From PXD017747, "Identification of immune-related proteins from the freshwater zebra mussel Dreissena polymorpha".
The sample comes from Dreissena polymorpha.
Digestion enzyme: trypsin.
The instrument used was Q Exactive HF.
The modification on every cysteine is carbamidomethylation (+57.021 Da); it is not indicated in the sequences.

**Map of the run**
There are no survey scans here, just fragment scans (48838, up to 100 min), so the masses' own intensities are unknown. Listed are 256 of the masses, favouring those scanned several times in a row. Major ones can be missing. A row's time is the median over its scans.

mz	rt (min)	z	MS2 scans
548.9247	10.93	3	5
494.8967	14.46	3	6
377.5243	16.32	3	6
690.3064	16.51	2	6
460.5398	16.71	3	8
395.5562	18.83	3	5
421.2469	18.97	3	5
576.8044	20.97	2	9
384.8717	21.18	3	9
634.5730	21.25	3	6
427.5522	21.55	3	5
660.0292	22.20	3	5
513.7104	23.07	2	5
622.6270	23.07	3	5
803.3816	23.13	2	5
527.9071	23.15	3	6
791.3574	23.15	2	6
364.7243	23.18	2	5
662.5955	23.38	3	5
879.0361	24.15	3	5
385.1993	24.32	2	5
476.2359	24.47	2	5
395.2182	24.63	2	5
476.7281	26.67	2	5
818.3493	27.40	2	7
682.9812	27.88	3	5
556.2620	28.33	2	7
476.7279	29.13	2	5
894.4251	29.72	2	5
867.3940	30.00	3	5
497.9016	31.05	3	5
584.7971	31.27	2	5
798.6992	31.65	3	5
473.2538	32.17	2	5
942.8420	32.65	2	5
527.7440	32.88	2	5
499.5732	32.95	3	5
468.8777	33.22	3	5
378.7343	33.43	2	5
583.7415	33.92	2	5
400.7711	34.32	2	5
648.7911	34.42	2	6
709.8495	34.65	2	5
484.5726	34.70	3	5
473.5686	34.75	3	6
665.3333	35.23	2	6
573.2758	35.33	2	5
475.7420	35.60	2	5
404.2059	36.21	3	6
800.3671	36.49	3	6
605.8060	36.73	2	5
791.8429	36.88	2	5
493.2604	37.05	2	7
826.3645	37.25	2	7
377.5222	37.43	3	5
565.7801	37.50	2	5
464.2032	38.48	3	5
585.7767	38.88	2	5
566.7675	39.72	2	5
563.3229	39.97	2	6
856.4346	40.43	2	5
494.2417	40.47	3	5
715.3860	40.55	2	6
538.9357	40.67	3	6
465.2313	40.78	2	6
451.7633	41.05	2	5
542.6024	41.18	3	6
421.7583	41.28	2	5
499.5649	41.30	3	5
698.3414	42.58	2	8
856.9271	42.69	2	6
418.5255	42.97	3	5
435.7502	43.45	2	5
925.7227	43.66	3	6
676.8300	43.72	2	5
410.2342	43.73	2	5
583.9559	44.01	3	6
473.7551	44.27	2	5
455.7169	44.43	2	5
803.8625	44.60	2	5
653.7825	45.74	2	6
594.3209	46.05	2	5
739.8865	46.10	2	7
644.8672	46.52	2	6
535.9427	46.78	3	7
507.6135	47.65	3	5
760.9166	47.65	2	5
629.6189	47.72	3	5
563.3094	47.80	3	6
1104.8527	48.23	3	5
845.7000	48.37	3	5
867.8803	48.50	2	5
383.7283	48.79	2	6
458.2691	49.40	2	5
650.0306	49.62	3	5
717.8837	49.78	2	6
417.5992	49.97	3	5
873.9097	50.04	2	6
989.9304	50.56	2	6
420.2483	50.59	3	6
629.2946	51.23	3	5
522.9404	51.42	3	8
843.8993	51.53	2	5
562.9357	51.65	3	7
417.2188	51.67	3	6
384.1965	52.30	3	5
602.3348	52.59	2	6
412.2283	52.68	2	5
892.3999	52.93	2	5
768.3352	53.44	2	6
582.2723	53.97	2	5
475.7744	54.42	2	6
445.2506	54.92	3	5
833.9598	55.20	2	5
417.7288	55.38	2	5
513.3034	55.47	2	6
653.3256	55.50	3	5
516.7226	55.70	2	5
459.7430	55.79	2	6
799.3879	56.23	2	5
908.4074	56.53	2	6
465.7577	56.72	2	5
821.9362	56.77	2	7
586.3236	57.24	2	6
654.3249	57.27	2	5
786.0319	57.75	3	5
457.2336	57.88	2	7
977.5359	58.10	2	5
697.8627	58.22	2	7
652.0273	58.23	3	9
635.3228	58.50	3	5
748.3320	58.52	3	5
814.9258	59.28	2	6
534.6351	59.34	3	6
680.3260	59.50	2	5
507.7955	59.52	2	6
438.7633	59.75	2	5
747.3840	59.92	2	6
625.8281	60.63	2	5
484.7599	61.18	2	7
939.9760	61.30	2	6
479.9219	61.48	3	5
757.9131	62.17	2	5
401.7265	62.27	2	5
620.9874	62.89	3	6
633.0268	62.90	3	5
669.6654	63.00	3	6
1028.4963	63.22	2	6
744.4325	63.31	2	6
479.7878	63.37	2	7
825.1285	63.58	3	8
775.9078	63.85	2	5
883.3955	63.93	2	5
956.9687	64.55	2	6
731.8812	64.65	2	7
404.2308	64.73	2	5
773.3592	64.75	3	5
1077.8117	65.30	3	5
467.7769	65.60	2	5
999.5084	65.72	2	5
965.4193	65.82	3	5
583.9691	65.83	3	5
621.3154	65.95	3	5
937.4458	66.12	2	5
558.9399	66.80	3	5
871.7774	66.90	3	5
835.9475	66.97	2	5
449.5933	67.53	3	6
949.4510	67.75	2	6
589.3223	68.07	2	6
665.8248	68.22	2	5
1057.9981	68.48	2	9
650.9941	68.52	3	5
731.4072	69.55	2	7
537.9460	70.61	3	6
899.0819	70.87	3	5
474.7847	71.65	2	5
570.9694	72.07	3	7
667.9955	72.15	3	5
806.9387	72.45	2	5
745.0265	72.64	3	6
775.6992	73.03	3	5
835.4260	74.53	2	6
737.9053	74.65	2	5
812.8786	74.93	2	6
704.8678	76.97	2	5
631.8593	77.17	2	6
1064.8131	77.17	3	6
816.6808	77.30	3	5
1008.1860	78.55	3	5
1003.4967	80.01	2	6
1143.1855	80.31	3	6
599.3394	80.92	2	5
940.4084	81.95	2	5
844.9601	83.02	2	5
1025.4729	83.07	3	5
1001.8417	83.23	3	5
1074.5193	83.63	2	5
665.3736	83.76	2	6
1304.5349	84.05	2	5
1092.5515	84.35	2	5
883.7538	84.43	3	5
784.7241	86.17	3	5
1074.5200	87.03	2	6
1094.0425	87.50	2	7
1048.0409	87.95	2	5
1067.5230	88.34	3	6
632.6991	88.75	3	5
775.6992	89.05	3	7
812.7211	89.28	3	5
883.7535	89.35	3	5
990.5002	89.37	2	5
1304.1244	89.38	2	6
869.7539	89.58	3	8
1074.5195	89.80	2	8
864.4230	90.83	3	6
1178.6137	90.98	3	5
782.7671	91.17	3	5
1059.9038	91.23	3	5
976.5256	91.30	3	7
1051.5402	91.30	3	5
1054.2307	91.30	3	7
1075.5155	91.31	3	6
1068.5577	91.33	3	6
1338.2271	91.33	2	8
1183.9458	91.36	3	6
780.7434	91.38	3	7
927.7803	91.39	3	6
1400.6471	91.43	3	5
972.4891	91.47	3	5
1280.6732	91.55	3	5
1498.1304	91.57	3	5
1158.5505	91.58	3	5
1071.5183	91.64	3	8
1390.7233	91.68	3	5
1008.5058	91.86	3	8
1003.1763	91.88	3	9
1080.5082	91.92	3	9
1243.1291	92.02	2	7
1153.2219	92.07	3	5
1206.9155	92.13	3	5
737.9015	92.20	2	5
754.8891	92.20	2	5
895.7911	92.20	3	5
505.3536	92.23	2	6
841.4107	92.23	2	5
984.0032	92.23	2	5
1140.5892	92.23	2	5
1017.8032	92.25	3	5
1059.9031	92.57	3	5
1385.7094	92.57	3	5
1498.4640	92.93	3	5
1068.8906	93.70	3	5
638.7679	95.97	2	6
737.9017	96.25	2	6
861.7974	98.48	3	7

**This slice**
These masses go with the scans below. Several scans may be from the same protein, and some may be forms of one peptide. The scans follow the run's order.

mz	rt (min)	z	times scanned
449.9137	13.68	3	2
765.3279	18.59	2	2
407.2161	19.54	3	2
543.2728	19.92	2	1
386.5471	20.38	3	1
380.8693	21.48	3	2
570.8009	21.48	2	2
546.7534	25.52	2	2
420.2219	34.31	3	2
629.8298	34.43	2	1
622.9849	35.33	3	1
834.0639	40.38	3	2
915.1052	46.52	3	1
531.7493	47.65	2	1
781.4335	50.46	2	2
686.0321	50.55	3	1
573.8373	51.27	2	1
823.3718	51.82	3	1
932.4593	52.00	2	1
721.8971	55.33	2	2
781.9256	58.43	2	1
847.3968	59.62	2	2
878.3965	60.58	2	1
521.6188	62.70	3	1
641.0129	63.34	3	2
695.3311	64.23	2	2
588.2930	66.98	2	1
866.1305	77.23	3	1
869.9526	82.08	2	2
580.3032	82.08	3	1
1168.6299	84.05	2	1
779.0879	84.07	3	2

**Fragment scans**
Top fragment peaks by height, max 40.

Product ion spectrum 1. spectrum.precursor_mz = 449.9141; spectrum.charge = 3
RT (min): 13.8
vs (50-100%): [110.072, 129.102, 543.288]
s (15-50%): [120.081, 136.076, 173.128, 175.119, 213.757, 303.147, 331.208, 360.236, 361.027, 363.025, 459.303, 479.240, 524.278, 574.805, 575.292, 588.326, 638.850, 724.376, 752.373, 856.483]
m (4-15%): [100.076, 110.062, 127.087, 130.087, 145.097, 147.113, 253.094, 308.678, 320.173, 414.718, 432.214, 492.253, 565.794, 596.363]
Marked peaks:
147.11,y_1
360.24,y_3
459.30,y_4
596.36,y_5
856.48,y_7
588.33,y_9++
638.85,y_10++
492.25,b_4
752.37,b_6
129.10,y_1-H2O
130.09,y_1-NH3
145.10,a_2
724.38,a_6
110.07,imm. H
136.08,imm. Y
Peptide call: ATYRPYHVGRK
Certainty: secure
Other candidates: none close
Protein: Sushi domain-containing protein (DPMN_150157, A0A9D4FFV8)

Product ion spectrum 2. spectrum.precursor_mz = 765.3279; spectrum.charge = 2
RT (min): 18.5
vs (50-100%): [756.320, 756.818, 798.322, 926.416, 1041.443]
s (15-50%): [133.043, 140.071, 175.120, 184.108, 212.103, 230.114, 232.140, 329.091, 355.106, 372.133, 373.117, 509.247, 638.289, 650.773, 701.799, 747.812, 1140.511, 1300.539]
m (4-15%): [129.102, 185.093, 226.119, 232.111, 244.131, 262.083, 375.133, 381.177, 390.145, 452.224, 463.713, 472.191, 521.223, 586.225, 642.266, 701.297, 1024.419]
Marked peaks:
175.12,y_1
232.14,y_2
452.22,y_4
509.25,y_5
638.29,y_6
798.32,y_7
926.42,y_8
463.71,y_8++
1041.44,y_9
521.22,y_9++
1140.51,y_10
1300.54,y_11
650.77,y_11++
701.30,y_12++
230.11,b_2
390.15,b_3
1024.42,y_9-NH3
642.27,y_11-NH3++
212.10,b_2-H2O
372.13,b_3-H2O
373.12,b_3-NH3
472.19,b_4-NH3
586.23,b_5-H2O
756.32,precursor-H2O++
756.82,precursor-NH3++
244.13,internal DK
262.08,internal TC
375.13,internal CVD
133.04,imm. C(cam)
701.80,y_12++ isotope
Peptide call: QTCVDKCEGGYGR
Certainty: secure
Other candidates: none close
Protein: Apple domain-containing protein (DPMN_062230, A0A9D4C9F4)

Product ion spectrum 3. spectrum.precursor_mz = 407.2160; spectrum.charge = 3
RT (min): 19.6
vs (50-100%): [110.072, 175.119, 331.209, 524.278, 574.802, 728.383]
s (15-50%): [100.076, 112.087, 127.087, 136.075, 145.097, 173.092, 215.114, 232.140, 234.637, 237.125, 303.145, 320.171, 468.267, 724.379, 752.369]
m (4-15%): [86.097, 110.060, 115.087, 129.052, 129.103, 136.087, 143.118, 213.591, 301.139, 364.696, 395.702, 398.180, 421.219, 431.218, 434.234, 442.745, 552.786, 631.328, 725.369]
Against scan 1, the neutral mass is about 128.09 Da lighter. Recurring here: scan 1's b_6. Moved by the same mass, divided by the ion's charge: that scan's y_3 to 232.14 (y_2 here), y_4 to 331.21 (y_3 here), y_5 to 468.27 (y_4 here), y_7 to 728.38 (y_6 here), y_9++ to 524.28 (y_8++ here).
Marked peaks:
175.12,y_1
232.14,y_2
331.21,y_3
468.27,y_4
234.64,y_4++
631.33,y_5
728.38,y_6
364.70,y_6++
442.75,y_7++
524.28,y_8++
574.80,y_9++
173.09,b_2
752.37,b_6
215.11,y_2-NH3
434.23,y_7-NH3++
145.10,a_2
724.38,a_6
320.17,internal YR
398.18,internal PYH
421.22,internal TYR
110.07,imm. H
112.09,imm. R-NH3
136.08,imm. Y
Peptide call: ATYRPYHVGR
Certainty: secure
Other candidates: none close
Protein: Sushi domain-containing protein (DPMN_150157, A0A9D4FFV8)

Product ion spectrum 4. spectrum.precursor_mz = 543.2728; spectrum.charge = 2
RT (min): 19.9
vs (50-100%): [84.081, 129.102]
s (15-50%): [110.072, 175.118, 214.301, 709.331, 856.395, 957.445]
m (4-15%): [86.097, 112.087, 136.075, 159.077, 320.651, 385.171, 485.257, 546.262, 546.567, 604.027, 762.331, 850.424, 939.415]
Marked peaks:
175.12,y_1
546.26,y_5
709.33,y_6
856.40,y_7
957.45,y_8
84.08,imm. K-NH3
112.09,imm. R-NH3
136.08,imm. Y
Peptide call: KTFYNAGER
Certainty: secure
Other candidates: none close
Protein: Sushi domain-containing protein (DPMN_150157, A0A9D4FFV8)

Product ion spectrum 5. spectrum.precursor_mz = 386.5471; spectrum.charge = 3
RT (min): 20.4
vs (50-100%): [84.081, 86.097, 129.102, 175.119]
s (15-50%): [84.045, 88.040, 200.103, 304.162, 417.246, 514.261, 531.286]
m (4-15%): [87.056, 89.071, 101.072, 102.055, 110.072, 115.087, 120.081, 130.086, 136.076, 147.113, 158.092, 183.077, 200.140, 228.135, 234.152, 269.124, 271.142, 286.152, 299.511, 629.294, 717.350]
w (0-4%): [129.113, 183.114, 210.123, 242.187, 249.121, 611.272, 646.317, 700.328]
Marked peaks:
175.12,y_1
304.16,y_2
417.25,y_3
531.29,y_4
646.32,y_5
717.35,y_6
242.19,b_2
158.09,y_1-NH3
286.15,y_2-H2O
514.26,y_4-NH3
629.29,y_5-NH3
700.33,y_6-NH3
200.10,internal AQ
200.14,internal KA
228.14,internal NL
271.14,internal AQA
84.05,imm. E-H2O
84.08,imm. K-NH3
86.10,imm. L/I
87.06,imm. N
88.04,imm. D
101.07,imm. Q
102.06,imm. E
129.11,imm. R
Peptide call: LKAQADNLER
Certainty: secure
Other candidates: none close
Protein: Apple domain-containing protein (DPMN_062230, A0A9D4C9F4)

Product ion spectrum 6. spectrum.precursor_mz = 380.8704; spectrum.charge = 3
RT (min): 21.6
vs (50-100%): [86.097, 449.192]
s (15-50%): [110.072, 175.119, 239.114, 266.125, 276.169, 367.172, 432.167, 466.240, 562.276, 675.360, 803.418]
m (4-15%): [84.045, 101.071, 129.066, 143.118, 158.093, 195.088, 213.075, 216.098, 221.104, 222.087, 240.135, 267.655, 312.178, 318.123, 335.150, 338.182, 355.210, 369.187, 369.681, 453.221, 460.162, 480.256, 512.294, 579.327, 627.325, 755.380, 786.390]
Marked peaks:
175.12,y_1
335.15,y_2
449.19,y_3
562.28,y_4
675.36,y_5
803.42,y_6
338.18,b_3
466.24,b_4
579.33,b_5
158.09,y_1-NH3
318.12,y_2-NH3
432.17,y_3-NH3
786.39,y_6-NH3
221.10,internal TH-H2O
239.11,internal TH
266.13,internal HQ
367.17,internal THQ
480.26,internal THQL
84.05,imm. Q-NH3
86.10,imm. L/I
101.07,imm. Q
110.07,imm. H
Peptide call: VTHQLINCR
Certainty: secure
Other candidates: none close
Protein: KY-like immunoglobulin-like domain-containing protein (DPMN_098605, A0A9D4LCH7)

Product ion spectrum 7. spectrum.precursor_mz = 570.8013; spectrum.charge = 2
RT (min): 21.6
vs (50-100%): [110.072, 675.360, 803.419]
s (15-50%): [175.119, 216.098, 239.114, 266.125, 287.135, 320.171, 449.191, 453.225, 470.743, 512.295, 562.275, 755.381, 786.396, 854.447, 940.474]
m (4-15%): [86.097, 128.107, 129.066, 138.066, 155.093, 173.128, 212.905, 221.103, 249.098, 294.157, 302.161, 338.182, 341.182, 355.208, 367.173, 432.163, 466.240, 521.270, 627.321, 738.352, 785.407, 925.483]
Same neutral mass as scan 6, in a different charge state and at about the same time. Recurring here: scan 6's b_3, b_4, y_1, y_3, y_4, y_5 and y_6.
Marked peaks:
175.12,y_1
449.19,y_3
562.28,y_4
675.36,y_5
803.42,y_6
940.47,y_7
470.74,y_7++
521.27,y_8++
338.18,b_3
466.24,b_4
432.16,y_3-NH3
786.40,y_6-NH3
320.17,b_3-H2O
173.13,a_2
221.10,internal TH-H2O
239.11,internal TH
266.13,internal HQ
367.17,internal THQ
86.10,imm. L/I
110.07,imm. H
Peptide call: VTHQLINCR
Certainty: secure
Other candidates: none close
Protein: KY-like immunoglobulin-like domain-containing protein (DPMN_098605, A0A9D4LCH7)

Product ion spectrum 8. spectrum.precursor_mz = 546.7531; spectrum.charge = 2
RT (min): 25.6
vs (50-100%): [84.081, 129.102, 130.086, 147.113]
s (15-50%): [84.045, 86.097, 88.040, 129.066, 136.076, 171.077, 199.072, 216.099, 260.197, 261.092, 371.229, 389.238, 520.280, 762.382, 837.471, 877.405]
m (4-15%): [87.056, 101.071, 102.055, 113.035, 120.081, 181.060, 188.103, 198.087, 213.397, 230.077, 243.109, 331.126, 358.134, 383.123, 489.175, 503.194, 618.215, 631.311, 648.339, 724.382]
Marked peaks:
147.11,y_1
260.20,y_2
389.24,y_3
520.28,y_4
648.34,y_5
762.38,y_6
877.41,y_7
216.10,b_2
331.13,b_3
129.10,y_1-H2O
130.09,y_1-NH3
371.23,y_3-H2O
631.31,y_5-NH3
198.09,b_2-H2O
199.07,b_2-NH3
188.10,a_2
230.08,internal ND
243.11,internal NQ
261.09,internal ME
358.13,internal DNQ
489.18,internal DNQM
503.19,internal NQME
84.05,imm. E-H2O
84.08,imm. K-NH3
86.10,imm. L/I
87.06,imm. N
88.04,imm. D
101.07,imm. Q
102.06,imm. E
Peptide call: TNDNQMEIK
Certainty: secure
Other candidates: none close
Protein: KY-like immunoglobulin-like domain-containing protein (DPMN_098605, A0A9D4LCH7)

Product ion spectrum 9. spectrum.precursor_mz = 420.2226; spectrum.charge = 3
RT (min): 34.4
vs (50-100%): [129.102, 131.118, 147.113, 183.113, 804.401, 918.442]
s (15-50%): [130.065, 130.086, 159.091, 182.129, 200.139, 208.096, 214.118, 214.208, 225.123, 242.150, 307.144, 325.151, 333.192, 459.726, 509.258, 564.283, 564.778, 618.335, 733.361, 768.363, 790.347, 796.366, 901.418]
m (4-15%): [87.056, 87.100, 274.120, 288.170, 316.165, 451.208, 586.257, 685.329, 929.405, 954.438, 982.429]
Marked peaks:
147.11,y_1
333.19,y_2
618.34,y_4
733.36,y_5
804.40,y_6
918.44,y_7
459.73,y_7++
509.26,y_8++
242.15,b_2
129.10,y_1-H2O
130.09,y_1-NH3
316.17,y_2-NH3
901.42,y_7-NH3
451.21,y_7-NH3++
564.28,y_9-H2O++
564.78,y_9-NH3++
225.12,b_2-NH3
214.12,internal VN
87.06,imm. N
159.09,imm. W
Peptide call: LQVNADREWK
Certainty: secure
Other candidates: none close
Protein: Apple domain-containing protein (DPMN_062230, A0A9D4C9F4)

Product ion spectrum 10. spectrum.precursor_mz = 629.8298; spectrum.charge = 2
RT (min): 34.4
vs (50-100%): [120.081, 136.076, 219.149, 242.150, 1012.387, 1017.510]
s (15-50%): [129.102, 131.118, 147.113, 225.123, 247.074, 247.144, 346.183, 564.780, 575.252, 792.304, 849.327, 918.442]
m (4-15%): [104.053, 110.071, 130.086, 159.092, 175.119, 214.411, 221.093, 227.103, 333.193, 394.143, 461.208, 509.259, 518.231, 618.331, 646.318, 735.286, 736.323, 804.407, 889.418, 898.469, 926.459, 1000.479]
The same neutral mass as scan 9, at another charge and at about the same time. Shared peaks include scan 9's b_2, y_1, y_2, y_4, y_7 and y_8++.
Marked peaks:
147.11,y_1
333.19,y_2
618.33,y_4
918.44,y_7
1017.51,y_8
509.26,y_8++
242.15,b_2
129.10,y_1-H2O
130.09,y_1-NH3
1000.48,y_8-NH3
564.78,y_9-NH3++
225.12,b_2-NH3
159.09,imm. W
Peptide call: LQVNADREWK
Certainty: secure
Other candidates: none close
Protein: Apple domain-containing protein (DPMN_062230, A0A9D4C9F4)

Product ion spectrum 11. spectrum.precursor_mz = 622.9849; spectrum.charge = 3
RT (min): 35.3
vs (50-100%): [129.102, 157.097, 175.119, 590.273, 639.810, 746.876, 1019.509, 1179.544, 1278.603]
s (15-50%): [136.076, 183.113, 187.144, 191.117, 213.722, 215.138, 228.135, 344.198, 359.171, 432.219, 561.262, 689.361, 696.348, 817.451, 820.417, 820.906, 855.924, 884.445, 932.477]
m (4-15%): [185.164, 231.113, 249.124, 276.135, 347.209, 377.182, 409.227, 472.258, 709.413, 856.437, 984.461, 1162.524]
Marked peaks:
175.12,y_1
432.22,y_3
561.26,y_4
689.36,y_5
817.45,y_6
409.23,y_6++
932.48,y_7
1019.51,y_8
1179.54,y_9
590.27,y_9++
1278.60,y_10
639.81,y_10++
696.35,y_11++
746.88,y_12++
820.42,y_13++
855.92,y_14++
884.45,y_15++
157.10,b_2
228.14,b_3
1162.52,y_9-NH3
129.10,a_2
187.14,internal TI-CO
215.14,internal TI
231.11,internal FT-H2O
249.12,internal FT
276.14,internal GAF
377.18,internal GAFT
Peptide call: VGAFTIVCSDKKEQER
Certainty: secure
Other candidates: none close
Protein: Aspartate aminotransferase (DPMN_173417, A0A9D4E5F0)

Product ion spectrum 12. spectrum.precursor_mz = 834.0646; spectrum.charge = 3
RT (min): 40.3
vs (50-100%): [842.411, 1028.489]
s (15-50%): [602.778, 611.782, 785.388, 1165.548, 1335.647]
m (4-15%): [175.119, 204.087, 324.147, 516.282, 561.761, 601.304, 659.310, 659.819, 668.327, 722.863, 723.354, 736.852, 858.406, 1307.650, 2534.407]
Marked peaks:
175.12,y_1
601.30,y_5
785.39,y_7
842.41,y_8
1028.49,y_9
1165.55,y_10
611.78,b_12++
1335.65,b_13
668.33,b_13++
736.85,b_14++
858.41,b_16++
602.78,b_12-H2O++
1307.65,a_13
324.15,internal HW
Peptide call: GNDHGRNEIGATLHWGPSPSQNR
Certainty: probable
Other candidates: none close
Protein: GH16 domain-containing protein (DPMN_188878, A0A9D4DRI8)

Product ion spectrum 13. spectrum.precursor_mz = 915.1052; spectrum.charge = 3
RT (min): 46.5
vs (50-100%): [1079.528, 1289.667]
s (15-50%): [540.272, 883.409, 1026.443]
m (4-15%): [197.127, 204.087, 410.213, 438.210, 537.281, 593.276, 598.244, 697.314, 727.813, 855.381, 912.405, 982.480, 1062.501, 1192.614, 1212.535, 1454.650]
Marked peaks:
883.41,y_6
982.48,y_7
1079.53,y_8
540.27,y_8++
1192.61,y_9
1289.67,y_10
438.21,b_4
537.28,b_5
697.31,b_6
855.38,b_8
912.41,b_9
1026.44,b_10
1212.54,b_11
1454.65,b_13
727.81,b_13++
1062.50,y_8-NH3
598.24,b_11-NH3++
410.21,a_4
197.13,internal PV
Peptide call: VSNHVCSAGNWNQPLPVCQEYKR
Certainty: probable
Other candidates: none close
Protein: Sushi domain-containing protein (DPMN_150157, A0A9D4FFV8)

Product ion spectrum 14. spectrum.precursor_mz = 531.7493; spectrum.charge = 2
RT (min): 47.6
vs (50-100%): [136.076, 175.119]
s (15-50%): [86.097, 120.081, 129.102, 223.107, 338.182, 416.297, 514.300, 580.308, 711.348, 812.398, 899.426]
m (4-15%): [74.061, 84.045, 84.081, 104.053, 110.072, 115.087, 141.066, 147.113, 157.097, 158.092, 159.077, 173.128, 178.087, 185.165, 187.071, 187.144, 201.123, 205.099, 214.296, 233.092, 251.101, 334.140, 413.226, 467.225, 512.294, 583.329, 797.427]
Marked peaks:
175.12,y_1
338.18,y_2
467.23,y_3
580.31,y_4
711.35,y_5
812.40,y_6
899.43,y_7
251.10,b_2
158.09,y_1-NH3
233.09,b_2-H2O
334.14,b_3-H2O
223.11,a_2
74.06,imm. T
84.05,imm. E-H2O
86.10,imm. L/I
104.05,imm. M
136.08,imm. Y
Peptide call: YSTMLEYR
Certainty: secure
Other candidates: none close
Protein: KY-like immunoglobulin-like domain-containing protein (DPMN_098605, A0A9D4LCH7)

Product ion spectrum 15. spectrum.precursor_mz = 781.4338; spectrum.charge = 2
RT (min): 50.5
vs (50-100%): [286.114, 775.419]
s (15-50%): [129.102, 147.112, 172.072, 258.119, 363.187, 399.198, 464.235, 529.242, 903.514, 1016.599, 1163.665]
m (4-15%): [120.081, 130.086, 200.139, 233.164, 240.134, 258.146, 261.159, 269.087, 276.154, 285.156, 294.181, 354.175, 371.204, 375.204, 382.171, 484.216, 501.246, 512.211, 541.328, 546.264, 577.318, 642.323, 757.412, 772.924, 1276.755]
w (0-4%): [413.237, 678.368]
Marked peaks:
147.11,y_1
276.15,y_2
363.19,y_3
464.24,y_4
577.32,y_5
678.37,y_6
775.42,y_7
903.51,y_8
1016.60,y_9
1163.67,y_10
1276.76,y_11
172.07,b_2
286.11,b_3
399.20,b_4
546.26,b_5
129.10,y_1-H2O
130.09,y_1-NH3
258.15,y_2-H2O
757.41,y_7-H2O
269.09,b_3-NH3
382.17,b_4-NH3
529.24,b_5-NH3
642.32,b_6-NH3
258.12,a_3
371.20,a_4
772.92,precursor-NH3++
233.16,internal LF-CO
261.16,internal LF
285.16,internal GNL
375.20,internal NLF
413.24,internal PTLT
120.08,imm. F
Peptide call: NGNLFLKPTLTSEK
Certainty: secure
Other candidates: none close
Protein: GH16 domain-containing protein (DPMN_188878, A0A9D4DRI8)

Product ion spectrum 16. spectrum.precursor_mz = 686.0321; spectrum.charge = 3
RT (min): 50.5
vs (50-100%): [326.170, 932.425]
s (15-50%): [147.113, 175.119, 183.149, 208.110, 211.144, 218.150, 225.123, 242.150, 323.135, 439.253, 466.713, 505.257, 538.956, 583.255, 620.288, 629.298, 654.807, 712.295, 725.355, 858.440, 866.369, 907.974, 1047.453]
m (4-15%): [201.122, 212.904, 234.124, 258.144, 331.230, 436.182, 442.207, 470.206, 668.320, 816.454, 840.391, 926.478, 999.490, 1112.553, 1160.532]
Relative to scan 9, this peptide measures about 797.43 Da heavier. Shared peaks include scan 9's b_2 and y_1. Shifted by that mass, divided by the ion's charge: scan 9's y_7++ to 858.44 (y_14++ here), y_8++ to 907.97 (y_15++ here).
Marked peaks:
147.11,y_1
218.15,y_2
331.23,y_3
816.45,y_7
858.44,y_14++
907.97,y_15++
242.15,b_2
926.48,b_8
1112.55,b_9
201.12,y_2-NH3
225.12,b_2-NH3
Peptide call: LQVNADREWKIQEDIAK
Certainty: secure
Other candidates: none close
Protein: Apple domain-containing protein (DPMN_062230, A0A9D4C9F4)

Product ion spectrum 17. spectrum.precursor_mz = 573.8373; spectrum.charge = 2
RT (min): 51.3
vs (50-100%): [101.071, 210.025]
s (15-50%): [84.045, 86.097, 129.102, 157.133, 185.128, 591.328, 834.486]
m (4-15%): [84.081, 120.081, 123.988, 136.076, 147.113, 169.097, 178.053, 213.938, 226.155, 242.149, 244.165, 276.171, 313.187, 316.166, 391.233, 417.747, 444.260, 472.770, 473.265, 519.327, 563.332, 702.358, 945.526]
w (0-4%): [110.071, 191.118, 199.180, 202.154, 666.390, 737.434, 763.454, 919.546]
Marked peaks:
147.11,y_1
244.17,y_2
391.23,y_3
519.33,y_4
666.39,y_5
737.43,y_6
834.49,y_7
417.75,y_7++
185.13,b_2
313.19,b_3
129.10,y_1-H2O
226.16,y_2-H2O
945.53,y_8-NH3
473.27,y_8-NH3++
157.13,a_2
316.17,internal PAF
444.26,internal PAFK
591.33,internal PAFKF
84.05,imm. Q-NH3
84.08,imm. K-NH3
86.10,imm. L/I
101.07,imm. Q
120.08,imm. F
Peptide call: ALQPAFKFPK
Certainty: secure
Other candidates: none close
Protein: KY-like immunoglobulin-like domain-containing protein (DPMN_098605, A0A9D4LCH7)

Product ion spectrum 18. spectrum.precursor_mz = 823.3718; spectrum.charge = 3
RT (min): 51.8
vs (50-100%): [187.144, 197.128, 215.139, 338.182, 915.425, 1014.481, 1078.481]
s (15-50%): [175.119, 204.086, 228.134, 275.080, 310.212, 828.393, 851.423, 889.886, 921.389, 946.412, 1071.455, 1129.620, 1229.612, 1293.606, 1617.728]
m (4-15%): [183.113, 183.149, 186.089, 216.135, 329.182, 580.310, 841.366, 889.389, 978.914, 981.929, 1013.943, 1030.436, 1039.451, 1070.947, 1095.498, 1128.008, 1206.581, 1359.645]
Compared with scan 14, this peptide measures about 1405.61 Da heavier. Recurring here: scan 14's y_1, y_2 and y_4.
Marked peaks:
175.12,y_1
338.18,y_2
580.31,y_4
828.39,y_6
915.43,y_7
1078.48,y_8
1206.58,y_9
1293.61,y_10
841.37,y_14++
921.39,y_15++
1070.95,y_18++
215.14,b_2
851.42,y_7-CH4SO
1229.61,y_10-CH4SO
889.39,y_15-CH4SO++
197.13,b_2-H2O
310.21,b_3-H2O
187.14,a_2
186.09,internal NA
216.14,internal SK
228.13,internal LN
275.08,internal NC
329.18,internal TLN
889.89,y_15-CH4SO++ isotope
1071.46,y_18++ isotope
Peptide call: ITLNANCGSDESKYSTM(+15.99)LEYR
Certainty: secure
Other candidates: none close
Protein: KY-like immunoglobulin-like domain-containing protein (DPMN_098605, A0A9D4LCH7)

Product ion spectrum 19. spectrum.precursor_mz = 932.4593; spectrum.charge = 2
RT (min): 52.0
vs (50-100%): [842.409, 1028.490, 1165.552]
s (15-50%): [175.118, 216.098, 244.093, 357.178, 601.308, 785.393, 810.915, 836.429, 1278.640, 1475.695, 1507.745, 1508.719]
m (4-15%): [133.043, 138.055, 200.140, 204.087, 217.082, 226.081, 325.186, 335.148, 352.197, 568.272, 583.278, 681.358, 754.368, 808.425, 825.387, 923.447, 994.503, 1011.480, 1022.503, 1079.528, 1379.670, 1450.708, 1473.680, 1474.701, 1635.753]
Compared with scan 12, the neutral mass is about 636.27 Da lighter. Shared peaks include scan 12's y_1, y_5, y_7, y_8, y_9 and y_10.
Marked peaks:
175.12,y_1
601.31,y_5
785.39,y_7
842.41,y_8
1028.49,y_9
1165.55,y_10
583.28,y_10++
1278.64,y_11
1379.67,y_12
1450.71,y_13
1507.75,y_14
754.37,y_14++
810.92,y_15++
244.09,b_2
357.18,b_3
836.43,b_8
1022.50,b_9
1079.53,b_10
825.39,y_8-NH3
1011.48,y_9-NH3
226.08,b_2-H2O
568.27,b_6-H2O
681.36,b_7-H2O
216.10,a_2
923.45,precursor-H2O++
352.20,internal TLH
Peptide call: NEIGATLHWGPSPSQNR
Certainty: secure
Other candidates: none close
Protein: GH16 domain-containing protein (DPMN_188878, A0A9D4DRI8)

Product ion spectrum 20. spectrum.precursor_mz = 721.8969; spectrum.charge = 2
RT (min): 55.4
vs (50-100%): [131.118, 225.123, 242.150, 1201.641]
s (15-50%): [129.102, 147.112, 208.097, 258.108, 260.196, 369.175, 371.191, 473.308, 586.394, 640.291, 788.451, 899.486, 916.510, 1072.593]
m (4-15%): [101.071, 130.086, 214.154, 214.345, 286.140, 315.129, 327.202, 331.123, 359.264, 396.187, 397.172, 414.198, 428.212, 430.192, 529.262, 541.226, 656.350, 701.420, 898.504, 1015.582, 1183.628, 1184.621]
Marked peaks:
147.11,y_1
788.45,y_8
916.51,y_9
1015.58,y_10
1201.64,y_12
242.15,b_3
428.21,b_5
129.10,y_1-H2O
130.09,y_1-NH3
898.50,y_9-H2O
899.49,y_9-NH3
1183.63,y_12-H2O
1184.62,y_12-NH3
214.15,a_3
286.14,internal GEV
414.20,internal GEVQ
101.07,imm. Q
Peptide call: AIGGEVQATSTLAPK
Certainty: outside chance
Other candidates: AIGEGVQATSTLAPK - outside chance
The order of two neighbouring residues is in doubt.

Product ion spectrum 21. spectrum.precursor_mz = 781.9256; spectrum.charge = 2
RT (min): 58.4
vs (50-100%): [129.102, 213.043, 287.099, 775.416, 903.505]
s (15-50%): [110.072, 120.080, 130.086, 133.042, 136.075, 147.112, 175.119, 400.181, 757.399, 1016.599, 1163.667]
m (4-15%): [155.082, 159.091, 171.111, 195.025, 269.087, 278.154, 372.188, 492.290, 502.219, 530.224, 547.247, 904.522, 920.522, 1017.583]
Against scan 15, this peptide measures about 0.98 Da heavier. Shared peaks include that scan's y_1, y_7, y_8, y_9 and y_10. Moved by the same mass: scan 15's b_3 to 287.10, b_4 to 400.18, b_5 to 547.25.
Marked peaks:
147.11,y_1
775.42,y_7
903.51,y_8
1016.60,y_9
1163.67,y_10
287.10,b_3
400.18,b_4
547.25,b_5
129.10,y_1-H2O
130.09,y_1-NH3
757.40,y_7-H2O
269.09,b_3-H2O
530.22,b_5-NH3
372.19,a_4
120.08,imm. F
Peptide call: N(+0.98)GNLFLKPTLTSEK
Certainty: favoured
Other candidates: NGN(+0.98)LFLKPTLTSEK - outside chance
The site of the modification is ambiguous.
Protein: GH16 domain-containing protein (DPMN_188878, A0A9D4DRI8)

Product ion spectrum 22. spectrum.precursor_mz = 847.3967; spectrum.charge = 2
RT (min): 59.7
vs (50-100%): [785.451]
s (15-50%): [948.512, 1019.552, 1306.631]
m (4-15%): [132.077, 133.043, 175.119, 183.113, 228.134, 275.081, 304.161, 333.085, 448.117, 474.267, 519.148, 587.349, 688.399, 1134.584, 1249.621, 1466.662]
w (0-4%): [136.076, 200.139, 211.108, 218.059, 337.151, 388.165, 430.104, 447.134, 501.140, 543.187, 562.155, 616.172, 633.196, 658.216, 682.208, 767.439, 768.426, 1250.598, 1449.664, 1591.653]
Marked peaks:
175.12,y_1
304.16,y_2
474.27,y_4
587.35,y_5
688.40,y_6
785.45,y_7
948.51,y_8
1019.55,y_9
1134.58,y_10
1306.63,y_12
1466.66,y_13
228.13,b_2
388.17,b_3
767.44,y_7-H2O
768.43,y_7-NH3
211.11,b_2-NH3
543.19,b_5-NH3
658.22,b_6-NH3
200.14,a_2
218.06,internal CG
275.08,internal NC
333.09,internal CGD
448.12,internal CGDD
133.04,imm. C(cam)
136.08,imm. Y
Peptide call: INCGDDAYPTLGIER
Certainty: secure
Other candidates: none close
Protein: Sushi domain-containing protein (DPMN_150157, A0A9D4FFV8)

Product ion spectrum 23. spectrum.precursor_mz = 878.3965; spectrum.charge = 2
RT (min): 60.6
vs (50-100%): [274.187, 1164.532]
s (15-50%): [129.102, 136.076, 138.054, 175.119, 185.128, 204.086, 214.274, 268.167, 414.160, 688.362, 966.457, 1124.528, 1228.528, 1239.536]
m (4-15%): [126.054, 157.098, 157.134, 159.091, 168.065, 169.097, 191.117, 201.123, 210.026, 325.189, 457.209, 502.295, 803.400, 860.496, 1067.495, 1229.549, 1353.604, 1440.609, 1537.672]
Marked peaks:
175.12,y_1
274.19,y_2
502.30,y_4
688.36,y_6
803.40,y_7
966.46,y_8
1067.50,y_9
1124.53,y_10
1239.54,y_11
1353.60,y_12
1440.61,y_13
1537.67,y_14
191.12,a_2
414.16,internal PSND
136.08,imm. Y
Peptide call: AFPSNDGTYDADLDVR
Certainty: secure
Other candidates: none close
Protein: Apple domain-containing protein (DPMN_062230, A0A9D4C9F4)

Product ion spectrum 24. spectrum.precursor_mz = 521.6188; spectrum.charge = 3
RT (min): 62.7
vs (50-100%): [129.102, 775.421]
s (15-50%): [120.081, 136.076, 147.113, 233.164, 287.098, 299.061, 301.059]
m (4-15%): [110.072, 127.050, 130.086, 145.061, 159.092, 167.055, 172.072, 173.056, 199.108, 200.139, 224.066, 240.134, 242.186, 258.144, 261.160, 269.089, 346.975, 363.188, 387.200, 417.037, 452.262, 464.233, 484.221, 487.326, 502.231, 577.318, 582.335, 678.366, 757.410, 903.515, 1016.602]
Against scan 15, this peptide measures about 0.98 Da heavier. Recurring here: that scan's y_1, y_3, y_4, y_5, y_6, y_7, y_8 and y_9. Moved by the same mass: that scan's b_2 to 173.06, b_3 to 287.10.
Marked peaks:
147.11,y_1
363.19,y_3
464.23,y_4
577.32,y_5
678.37,y_6
775.42,y_7
903.52,y_8
452.26,y_8++
1016.60,y_9
582.34,y_10++
173.06,b_2
287.10,b_3
129.10,y_1-H2O
130.09,y_1-NH3
258.14,y_2-H2O
757.41,y_7-H2O
269.09,b_3-H2O
145.06,a_2
172.07,internal GN
199.11,internal PT
233.16,internal LF-CO
242.19,internal LK
261.16,internal LF
120.08,imm. F
Peptide call: N(+0.98)GNLFLKPTLTSEK
Certainty: favoured
Other candidates: NGN(+0.98)LFLKPTLTSEK - outside chance
The site of the modification is ambiguous.
Protein: GH16 domain-containing protein (DPMN_188878, A0A9D4DRI8)

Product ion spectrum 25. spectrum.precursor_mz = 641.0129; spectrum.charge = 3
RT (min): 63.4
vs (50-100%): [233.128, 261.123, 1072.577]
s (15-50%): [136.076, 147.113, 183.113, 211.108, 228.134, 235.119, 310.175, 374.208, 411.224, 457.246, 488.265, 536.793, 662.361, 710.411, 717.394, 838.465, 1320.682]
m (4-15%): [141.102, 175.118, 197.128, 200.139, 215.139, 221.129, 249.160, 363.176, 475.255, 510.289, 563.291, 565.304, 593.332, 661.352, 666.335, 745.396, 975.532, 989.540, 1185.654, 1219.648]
Marked peaks:
147.11,y_1
310.18,y_2
411.22,y_3
510.29,y_4
710.41,y_6
838.47,y_7
975.53,y_8
488.27,y_8++
1072.58,y_9
536.79,y_9++
1219.65,y_10
1320.68,y_11
717.39,y_12++
565.30,y_14+++
228.13,b_2
211.11,b_2-NH3
200.14,a_2
197.13,internal IT-H2O
215.14,internal IT
233.13,internal PY-CO
235.12,internal PH
261.12,internal PY
363.18,internal PHQ
374.21,internal PYI
475.26,internal PYIT
563.29,internal PHQTV
662.36,internal PHQTVV
136.08,imm. Y
Peptide call: INPYITFPHQTVVTYK
Certainty: secure
Other candidates: none close
Protein: Sushi domain-containing protein (DPMN_150157, A0A9D4FFV8)

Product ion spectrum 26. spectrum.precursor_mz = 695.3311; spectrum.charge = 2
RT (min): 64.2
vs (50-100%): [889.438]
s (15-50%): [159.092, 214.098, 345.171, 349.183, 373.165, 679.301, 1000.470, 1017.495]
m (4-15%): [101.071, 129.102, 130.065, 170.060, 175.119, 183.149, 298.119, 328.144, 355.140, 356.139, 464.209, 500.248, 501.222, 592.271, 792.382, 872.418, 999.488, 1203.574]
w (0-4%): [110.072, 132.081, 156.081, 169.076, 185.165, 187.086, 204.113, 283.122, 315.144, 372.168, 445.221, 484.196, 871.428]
Marked peaks:
175.12,y_1
349.18,y_3
464.21,y_4
592.27,y_5
679.30,y_6
792.38,y_7
889.44,y_8
445.22,y_8++
1017.50,y_9
1203.57,y_10
373.17,b_2
501.22,b_3
871.43,y_8-H2O
872.42,y_8-NH3
999.49,y_9-H2O
1000.47,y_9-NH3
500.25,y_9-H2O++
484.20,b_3-NH3
345.17,a_2
315.14,internal WQ
101.07,imm. Q
159.09,imm. W
Peptide call: WWQPLSQDSSR
Certainty: favoured
Other candidates: none close

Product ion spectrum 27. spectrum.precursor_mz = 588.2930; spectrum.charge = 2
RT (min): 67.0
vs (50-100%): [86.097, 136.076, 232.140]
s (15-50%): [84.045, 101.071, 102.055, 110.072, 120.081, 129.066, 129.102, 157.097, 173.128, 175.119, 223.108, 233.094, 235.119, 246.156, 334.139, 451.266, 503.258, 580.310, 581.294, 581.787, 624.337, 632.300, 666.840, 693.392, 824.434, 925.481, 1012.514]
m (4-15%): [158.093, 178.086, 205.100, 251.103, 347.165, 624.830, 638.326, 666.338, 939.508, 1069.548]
Against scan 14, the neutral mass is about 113.09 Da heavier. Recurring here: that scan's b_2. Moved by the same mass: scan 14's y_2 to 451.27 (y_3 here), y_3 to 580.31 (y_4 here), y_4 to 693.39 (y_5 here), y_5 to 824.43 (y_6 here), y_6 to 925.48 (y_7 here).
Marked peaks:
451.27,y_3
580.31,y_4
693.39,y_5
824.43,y_6
925.48,y_7
1012.51,y_8
251.10,b_2
233.09,b_2-H2O
334.14,b_3-H2O
223.11,a_2
84.05,imm. E-H2O
86.10,imm. L/I
102.06,imm. E
136.08,imm. Y
Peptide call: YSTMLEYRL
Certainty: secure
Other candidates: none close
Protein: KY-like immunoglobulin-like domain-containing protein (DPMN_098605, A0A9D4LCH7)

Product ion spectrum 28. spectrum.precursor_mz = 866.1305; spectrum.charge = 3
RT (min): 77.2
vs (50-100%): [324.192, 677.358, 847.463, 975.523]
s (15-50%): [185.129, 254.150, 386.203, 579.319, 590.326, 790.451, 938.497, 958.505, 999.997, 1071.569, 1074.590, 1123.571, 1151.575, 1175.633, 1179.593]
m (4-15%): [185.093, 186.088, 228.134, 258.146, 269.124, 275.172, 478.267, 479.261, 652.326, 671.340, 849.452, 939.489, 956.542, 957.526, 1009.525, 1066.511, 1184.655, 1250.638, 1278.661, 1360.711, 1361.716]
Marked peaks:
590.33,y_6
677.36,y_7
790.45,y_8
847.46,y_9
975.52,y_10
1074.59,y_11
1175.63,y_12
1360.71,y_14
185.13,b_2
671.34,b_7
938.50,b_10
1009.53,b_11
1123.57,b_13
258.15,y_5-H2O++
957.53,y_10-H2O
958.51,y_10-NH3
479.26,y_10-H2O++
579.32,y_12-H2O++
185.09,internal SP
186.09,internal NA
228.13,internal LN
386.20,internal NATV
1361.72,y_14 isotope
Peptide call: LALGDNSPAVAGGLNATVQGISGTGSLR
Certainty: probable
Other candidates: none close
Protein: Aspartate aminotransferase (DPMN_173417, A0A9D4E5F0)

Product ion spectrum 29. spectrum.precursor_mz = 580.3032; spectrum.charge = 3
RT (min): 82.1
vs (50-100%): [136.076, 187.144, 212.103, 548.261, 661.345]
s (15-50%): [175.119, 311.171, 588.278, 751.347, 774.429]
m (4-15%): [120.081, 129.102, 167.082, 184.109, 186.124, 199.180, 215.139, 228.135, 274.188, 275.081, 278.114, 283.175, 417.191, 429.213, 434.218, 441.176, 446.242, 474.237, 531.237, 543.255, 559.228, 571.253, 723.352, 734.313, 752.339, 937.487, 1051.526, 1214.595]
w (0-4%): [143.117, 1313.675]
Marked peaks:
175.12,y_1
274.19,y_2
434.22,y_3
548.26,y_4
661.35,y_5
774.43,y_6
937.49,y_7
1214.60,y_9
1313.68,y_10
215.14,b_2
417.19,y_3-NH3
531.24,y_4-NH3
187.14,a_2
184.11,internal PN-CO
212.10,internal PN
228.14,internal IN
275.08,internal NC
278.11,internal YN
311.17,internal PNV
441.18,internal YNY
474.24,internal PNVY
588.28,internal PNVYN
751.35,internal PNVYNY
136.08,imm. Y
Peptide call: TLPNVYNYLINCVR
Certainty: secure
Other candidates: none close
Protein: KY-like immunoglobulin-like domain-containing protein (DPMN_098605, A0A9D4LCH7)

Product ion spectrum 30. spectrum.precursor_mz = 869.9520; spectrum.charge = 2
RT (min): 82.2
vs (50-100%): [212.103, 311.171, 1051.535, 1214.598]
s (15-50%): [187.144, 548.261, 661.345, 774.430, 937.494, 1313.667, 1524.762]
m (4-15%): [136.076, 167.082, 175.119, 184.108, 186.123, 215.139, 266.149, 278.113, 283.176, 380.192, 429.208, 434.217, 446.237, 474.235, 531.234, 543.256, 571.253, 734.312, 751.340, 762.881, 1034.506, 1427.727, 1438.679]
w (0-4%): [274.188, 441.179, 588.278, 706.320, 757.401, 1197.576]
The same neutral mass as scan 29, at another charge and at about the same time. Recurring here: that scan's y_2, y_3, y_4, y_5, y_6, y_7, y_9 and y_10.
Marked peaks:
175.12,y_1
274.19,y_2
434.22,y_3
548.26,y_4
661.35,y_5
774.43,y_6
937.49,y_7
1051.54,y_8
1214.60,y_9
1313.67,y_10
1524.76,y_12
762.88,y_12++
215.14,b_2
531.23,y_4-NH3
757.40,y_6-NH3
1034.51,y_8-NH3
1197.58,y_9-NH3
187.14,a_2
184.11,internal PN-CO
212.10,internal PN
278.11,internal YN
311.17,internal PNV
441.18,internal YNY
474.24,internal PNVY
588.28,internal PNVYN
751.34,internal PNVYNY
136.08,imm. Y
Peptide call: TLPNVYNYLINCVR
Certainty: secure
Other candidates: none close
Protein: KY-like immunoglobulin-like domain-containing protein (DPMN_098605, A0A9D4LCH7)

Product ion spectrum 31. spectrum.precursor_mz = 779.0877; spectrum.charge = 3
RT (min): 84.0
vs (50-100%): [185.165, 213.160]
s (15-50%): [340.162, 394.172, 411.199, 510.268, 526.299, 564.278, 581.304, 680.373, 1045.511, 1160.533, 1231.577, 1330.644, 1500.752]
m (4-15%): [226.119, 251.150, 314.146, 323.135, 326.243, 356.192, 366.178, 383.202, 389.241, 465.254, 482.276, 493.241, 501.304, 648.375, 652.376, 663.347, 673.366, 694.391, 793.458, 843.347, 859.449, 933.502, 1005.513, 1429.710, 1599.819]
Marked peaks:
389.24,y_3
526.30,y_4
673.37,y_5
859.45,y_6
1045.51,y_8
1160.53,y_9
1231.58,y_10
1330.64,y_11
1429.71,y_12
1500.75,y_13
1599.82,y_14
1005.51,y_19++
213.16,b_2
326.24,b_3
648.38,b_7-NH3
185.17,a_2
226.12,internal PGA
251.15,internal HL
314.15,internal GANA
340.16,internal PGAN
356.19,internal ANAV
411.20,internal PGANA
510.27,internal PGANAV
Peptide call: VIIPGANAVAVVADGEWFHLEK
Certainty: secure
Other candidates: none close
Protein: KY-like immunoglobulin-like domain-containing protein (DPMN_098605, A0A9D4LCH7)

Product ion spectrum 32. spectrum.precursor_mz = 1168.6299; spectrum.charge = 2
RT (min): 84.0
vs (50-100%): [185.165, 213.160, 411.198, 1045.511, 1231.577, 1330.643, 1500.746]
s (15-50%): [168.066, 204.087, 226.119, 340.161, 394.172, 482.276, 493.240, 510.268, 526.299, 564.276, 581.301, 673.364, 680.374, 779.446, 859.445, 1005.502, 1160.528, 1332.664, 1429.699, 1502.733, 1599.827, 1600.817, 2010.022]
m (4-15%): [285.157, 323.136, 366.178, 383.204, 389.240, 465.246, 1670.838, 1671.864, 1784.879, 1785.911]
Marked peaks:
389.24,y_3
526.30,y_4
673.36,y_5
859.45,y_6
1045.51,y_8
1160.53,y_9
1231.58,y_10
1330.64,y_11
1429.70,y_12
1500.75,y_13
1599.83,y_14
1670.84,y_15
1784.88,y_16
2010.02,y_19
1005.50,y_19++
213.16,b_2
185.17,a_2
226.12,internal PGA
285.16,internal NAV
340.16,internal PGAN
411.20,internal PGANA
510.27,internal PGANAV
1600.82,y_14 isotope
Peptide call: VIIPGANAVAVVADGEWFHLEK selected as M+1
Certainty: secure
Other candidates: none close
Protein: KY-like immunoglobulin-like domain-containing protein (DPMN_098605, A0A9D4LCH7)

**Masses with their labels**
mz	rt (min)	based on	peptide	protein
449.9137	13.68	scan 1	ATYRPYHVGRK	Sushi domain-containing protein (A0A9D4FFV8)
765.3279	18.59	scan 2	QTCVDKCEGGYGR	Apple domain-containing protein (A0A9D4C9F4)
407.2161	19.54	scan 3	ATYRPYHVGR	Sushi domain-containing protein (A0A9D4FFV8)
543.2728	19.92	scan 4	KTFYNAGER	Sushi domain-containing protein (A0A9D4FFV8)
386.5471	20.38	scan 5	LKAQADNLER	Apple domain-containing protein (A0A9D4C9F4)
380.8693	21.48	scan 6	VTHQLINCR	KY-like immunoglobulin-like domain-containing protein (A0A9D4LCH7)
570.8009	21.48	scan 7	VTHQLINCR	KY-like immunoglobulin-like domain-containing protein (A0A9D4LCH7)
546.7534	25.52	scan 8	TNDNQMEIK	KY-like immunoglobulin-like domain-containing protein (A0A9D4LCH7)
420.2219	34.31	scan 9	LQVNADREWK	Apple domain-containing protein (A0A9D4C9F4)
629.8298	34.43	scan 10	LQVNADREWK	Apple domain-containing protein (A0A9D4C9F4)
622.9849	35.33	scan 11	VGAFTIVCSDKKEQER	Aspartate aminotransferase (A0A9D4E5F0)
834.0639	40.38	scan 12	GNDHGRNEIGATLHWGPSPSQNR	GH16 domain-containing protein (A0A9D4DRI8)
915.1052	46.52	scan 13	VSNHVCSAGNWNQPLPVCQEYKR	Sushi domain-containing protein (A0A9D4FFV8)
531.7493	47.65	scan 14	YSTMLEYR	KY-like immunoglobulin-like domain-containing protein (A0A9D4LCH7)
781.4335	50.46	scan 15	NGNLFLKPTLTSEK	GH16 domain-containing protein (A0A9D4DRI8)
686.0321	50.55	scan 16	LQVNADREWKIQEDIAK	Apple domain-containing protein (A0A9D4C9F4)
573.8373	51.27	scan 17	ALQPAFKFPK	KY-like immunoglobulin-like domain-containing protein (A0A9D4LCH7)
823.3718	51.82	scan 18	ITLNANCGSDESKYSTM(+15.99)LEYR	KY-like immunoglobulin-like domain-containing protein (A0A9D4LCH7)
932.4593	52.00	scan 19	NEIGATLHWGPSPSQNR	GH16 domain-containing protein (A0A9D4DRI8)
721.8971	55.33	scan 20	AIGGEVQATSTLAPK (only a guess)	-
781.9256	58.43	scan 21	N(+0.98)GNLFLKPTLTSEK (site uncertain)	GH16 domain-containing protein (A0A9D4DRI8)
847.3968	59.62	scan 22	INCGDDAYPTLGIER	Sushi domain-containing protein (A0A9D4FFV8)
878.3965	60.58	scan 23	AFPSNDGTYDADLDVR	Apple domain-containing protein (A0A9D4C9F4)
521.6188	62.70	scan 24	N(+0.98)GNLFLKPTLTSEK (site uncertain)	GH16 domain-containing protein (A0A9D4DRI8)
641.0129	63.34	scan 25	INPYITFPHQTVVTYK	Sushi domain-containing protein (A0A9D4FFV8)
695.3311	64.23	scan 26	WWQPLSQDSSR (uncertain)	-
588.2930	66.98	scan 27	YSTMLEYRL	KY-like immunoglobulin-like domain-containing protein (A0A9D4LCH7)
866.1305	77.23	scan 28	LALGDNSPAVAGGLNATVQGISGTGSLR	Aspartate aminotransferase (A0A9D4E5F0)
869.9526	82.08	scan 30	TLPNVYNYLINCVR	KY-like immunoglobulin-like domain-containing protein (A0A9D4LCH7)
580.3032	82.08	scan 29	TLPNVYNYLINCVR	KY-like immunoglobulin-like domain-containing protein (A0A9D4LCH7)
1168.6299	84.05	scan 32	VIIPGANAVAVVADGEWFHLEK selected as M+1	KY-like immunoglobulin-like domain-containing protein (A0A9D4LCH7)
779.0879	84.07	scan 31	VIIPGANAVAVVADGEWFHLEK	KY-like immunoglobulin-like domain-containing protein (A0A9D4LCH7)

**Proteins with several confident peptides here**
- Scans 1, 3, 4, 13, 22 and 25: 6 peptides of Sushi domain-containing protein (DPMN_150157, A0A9D4FFV8). These scans cover residues 31-49, 72-94, 110-125 and 396-410 of its 500 residues.
- Scans 2, 5, 9, 10, 16 and 23: 5 peptides of Apple domain-containing protein (DPMN_062230, A0A9D4C9F4). These scans cover residues 34-50, 62-71, 216-228 and 293-308 of its 329 residues.
- Scans 6, 7, 8, 14, 17, 18, 27, 29, 30, 31 and 32: 8 peptides of KY-like immunoglobulin-like domain-containing protein (DPMN_098605, A0A9D4LCH7). These scans cover residues 35-43, 52-60, 105-128, 158-179 and 200-221 of its 221 residues.
- Scans 11 and 28: 2 peptides of Aspartate aminotransferase (DPMN_173417, A0A9D4E5F0). These scans cover residues 112-139 and 288-303 of its 437 residues.
- Scans 12, 15, 19, 21 and 24: 3 peptides of GH16 domain-containing protein (DPMN_188878, A0A9D4DRI8). These scans cover residues 193-206 and 312-334 of its 473 residues.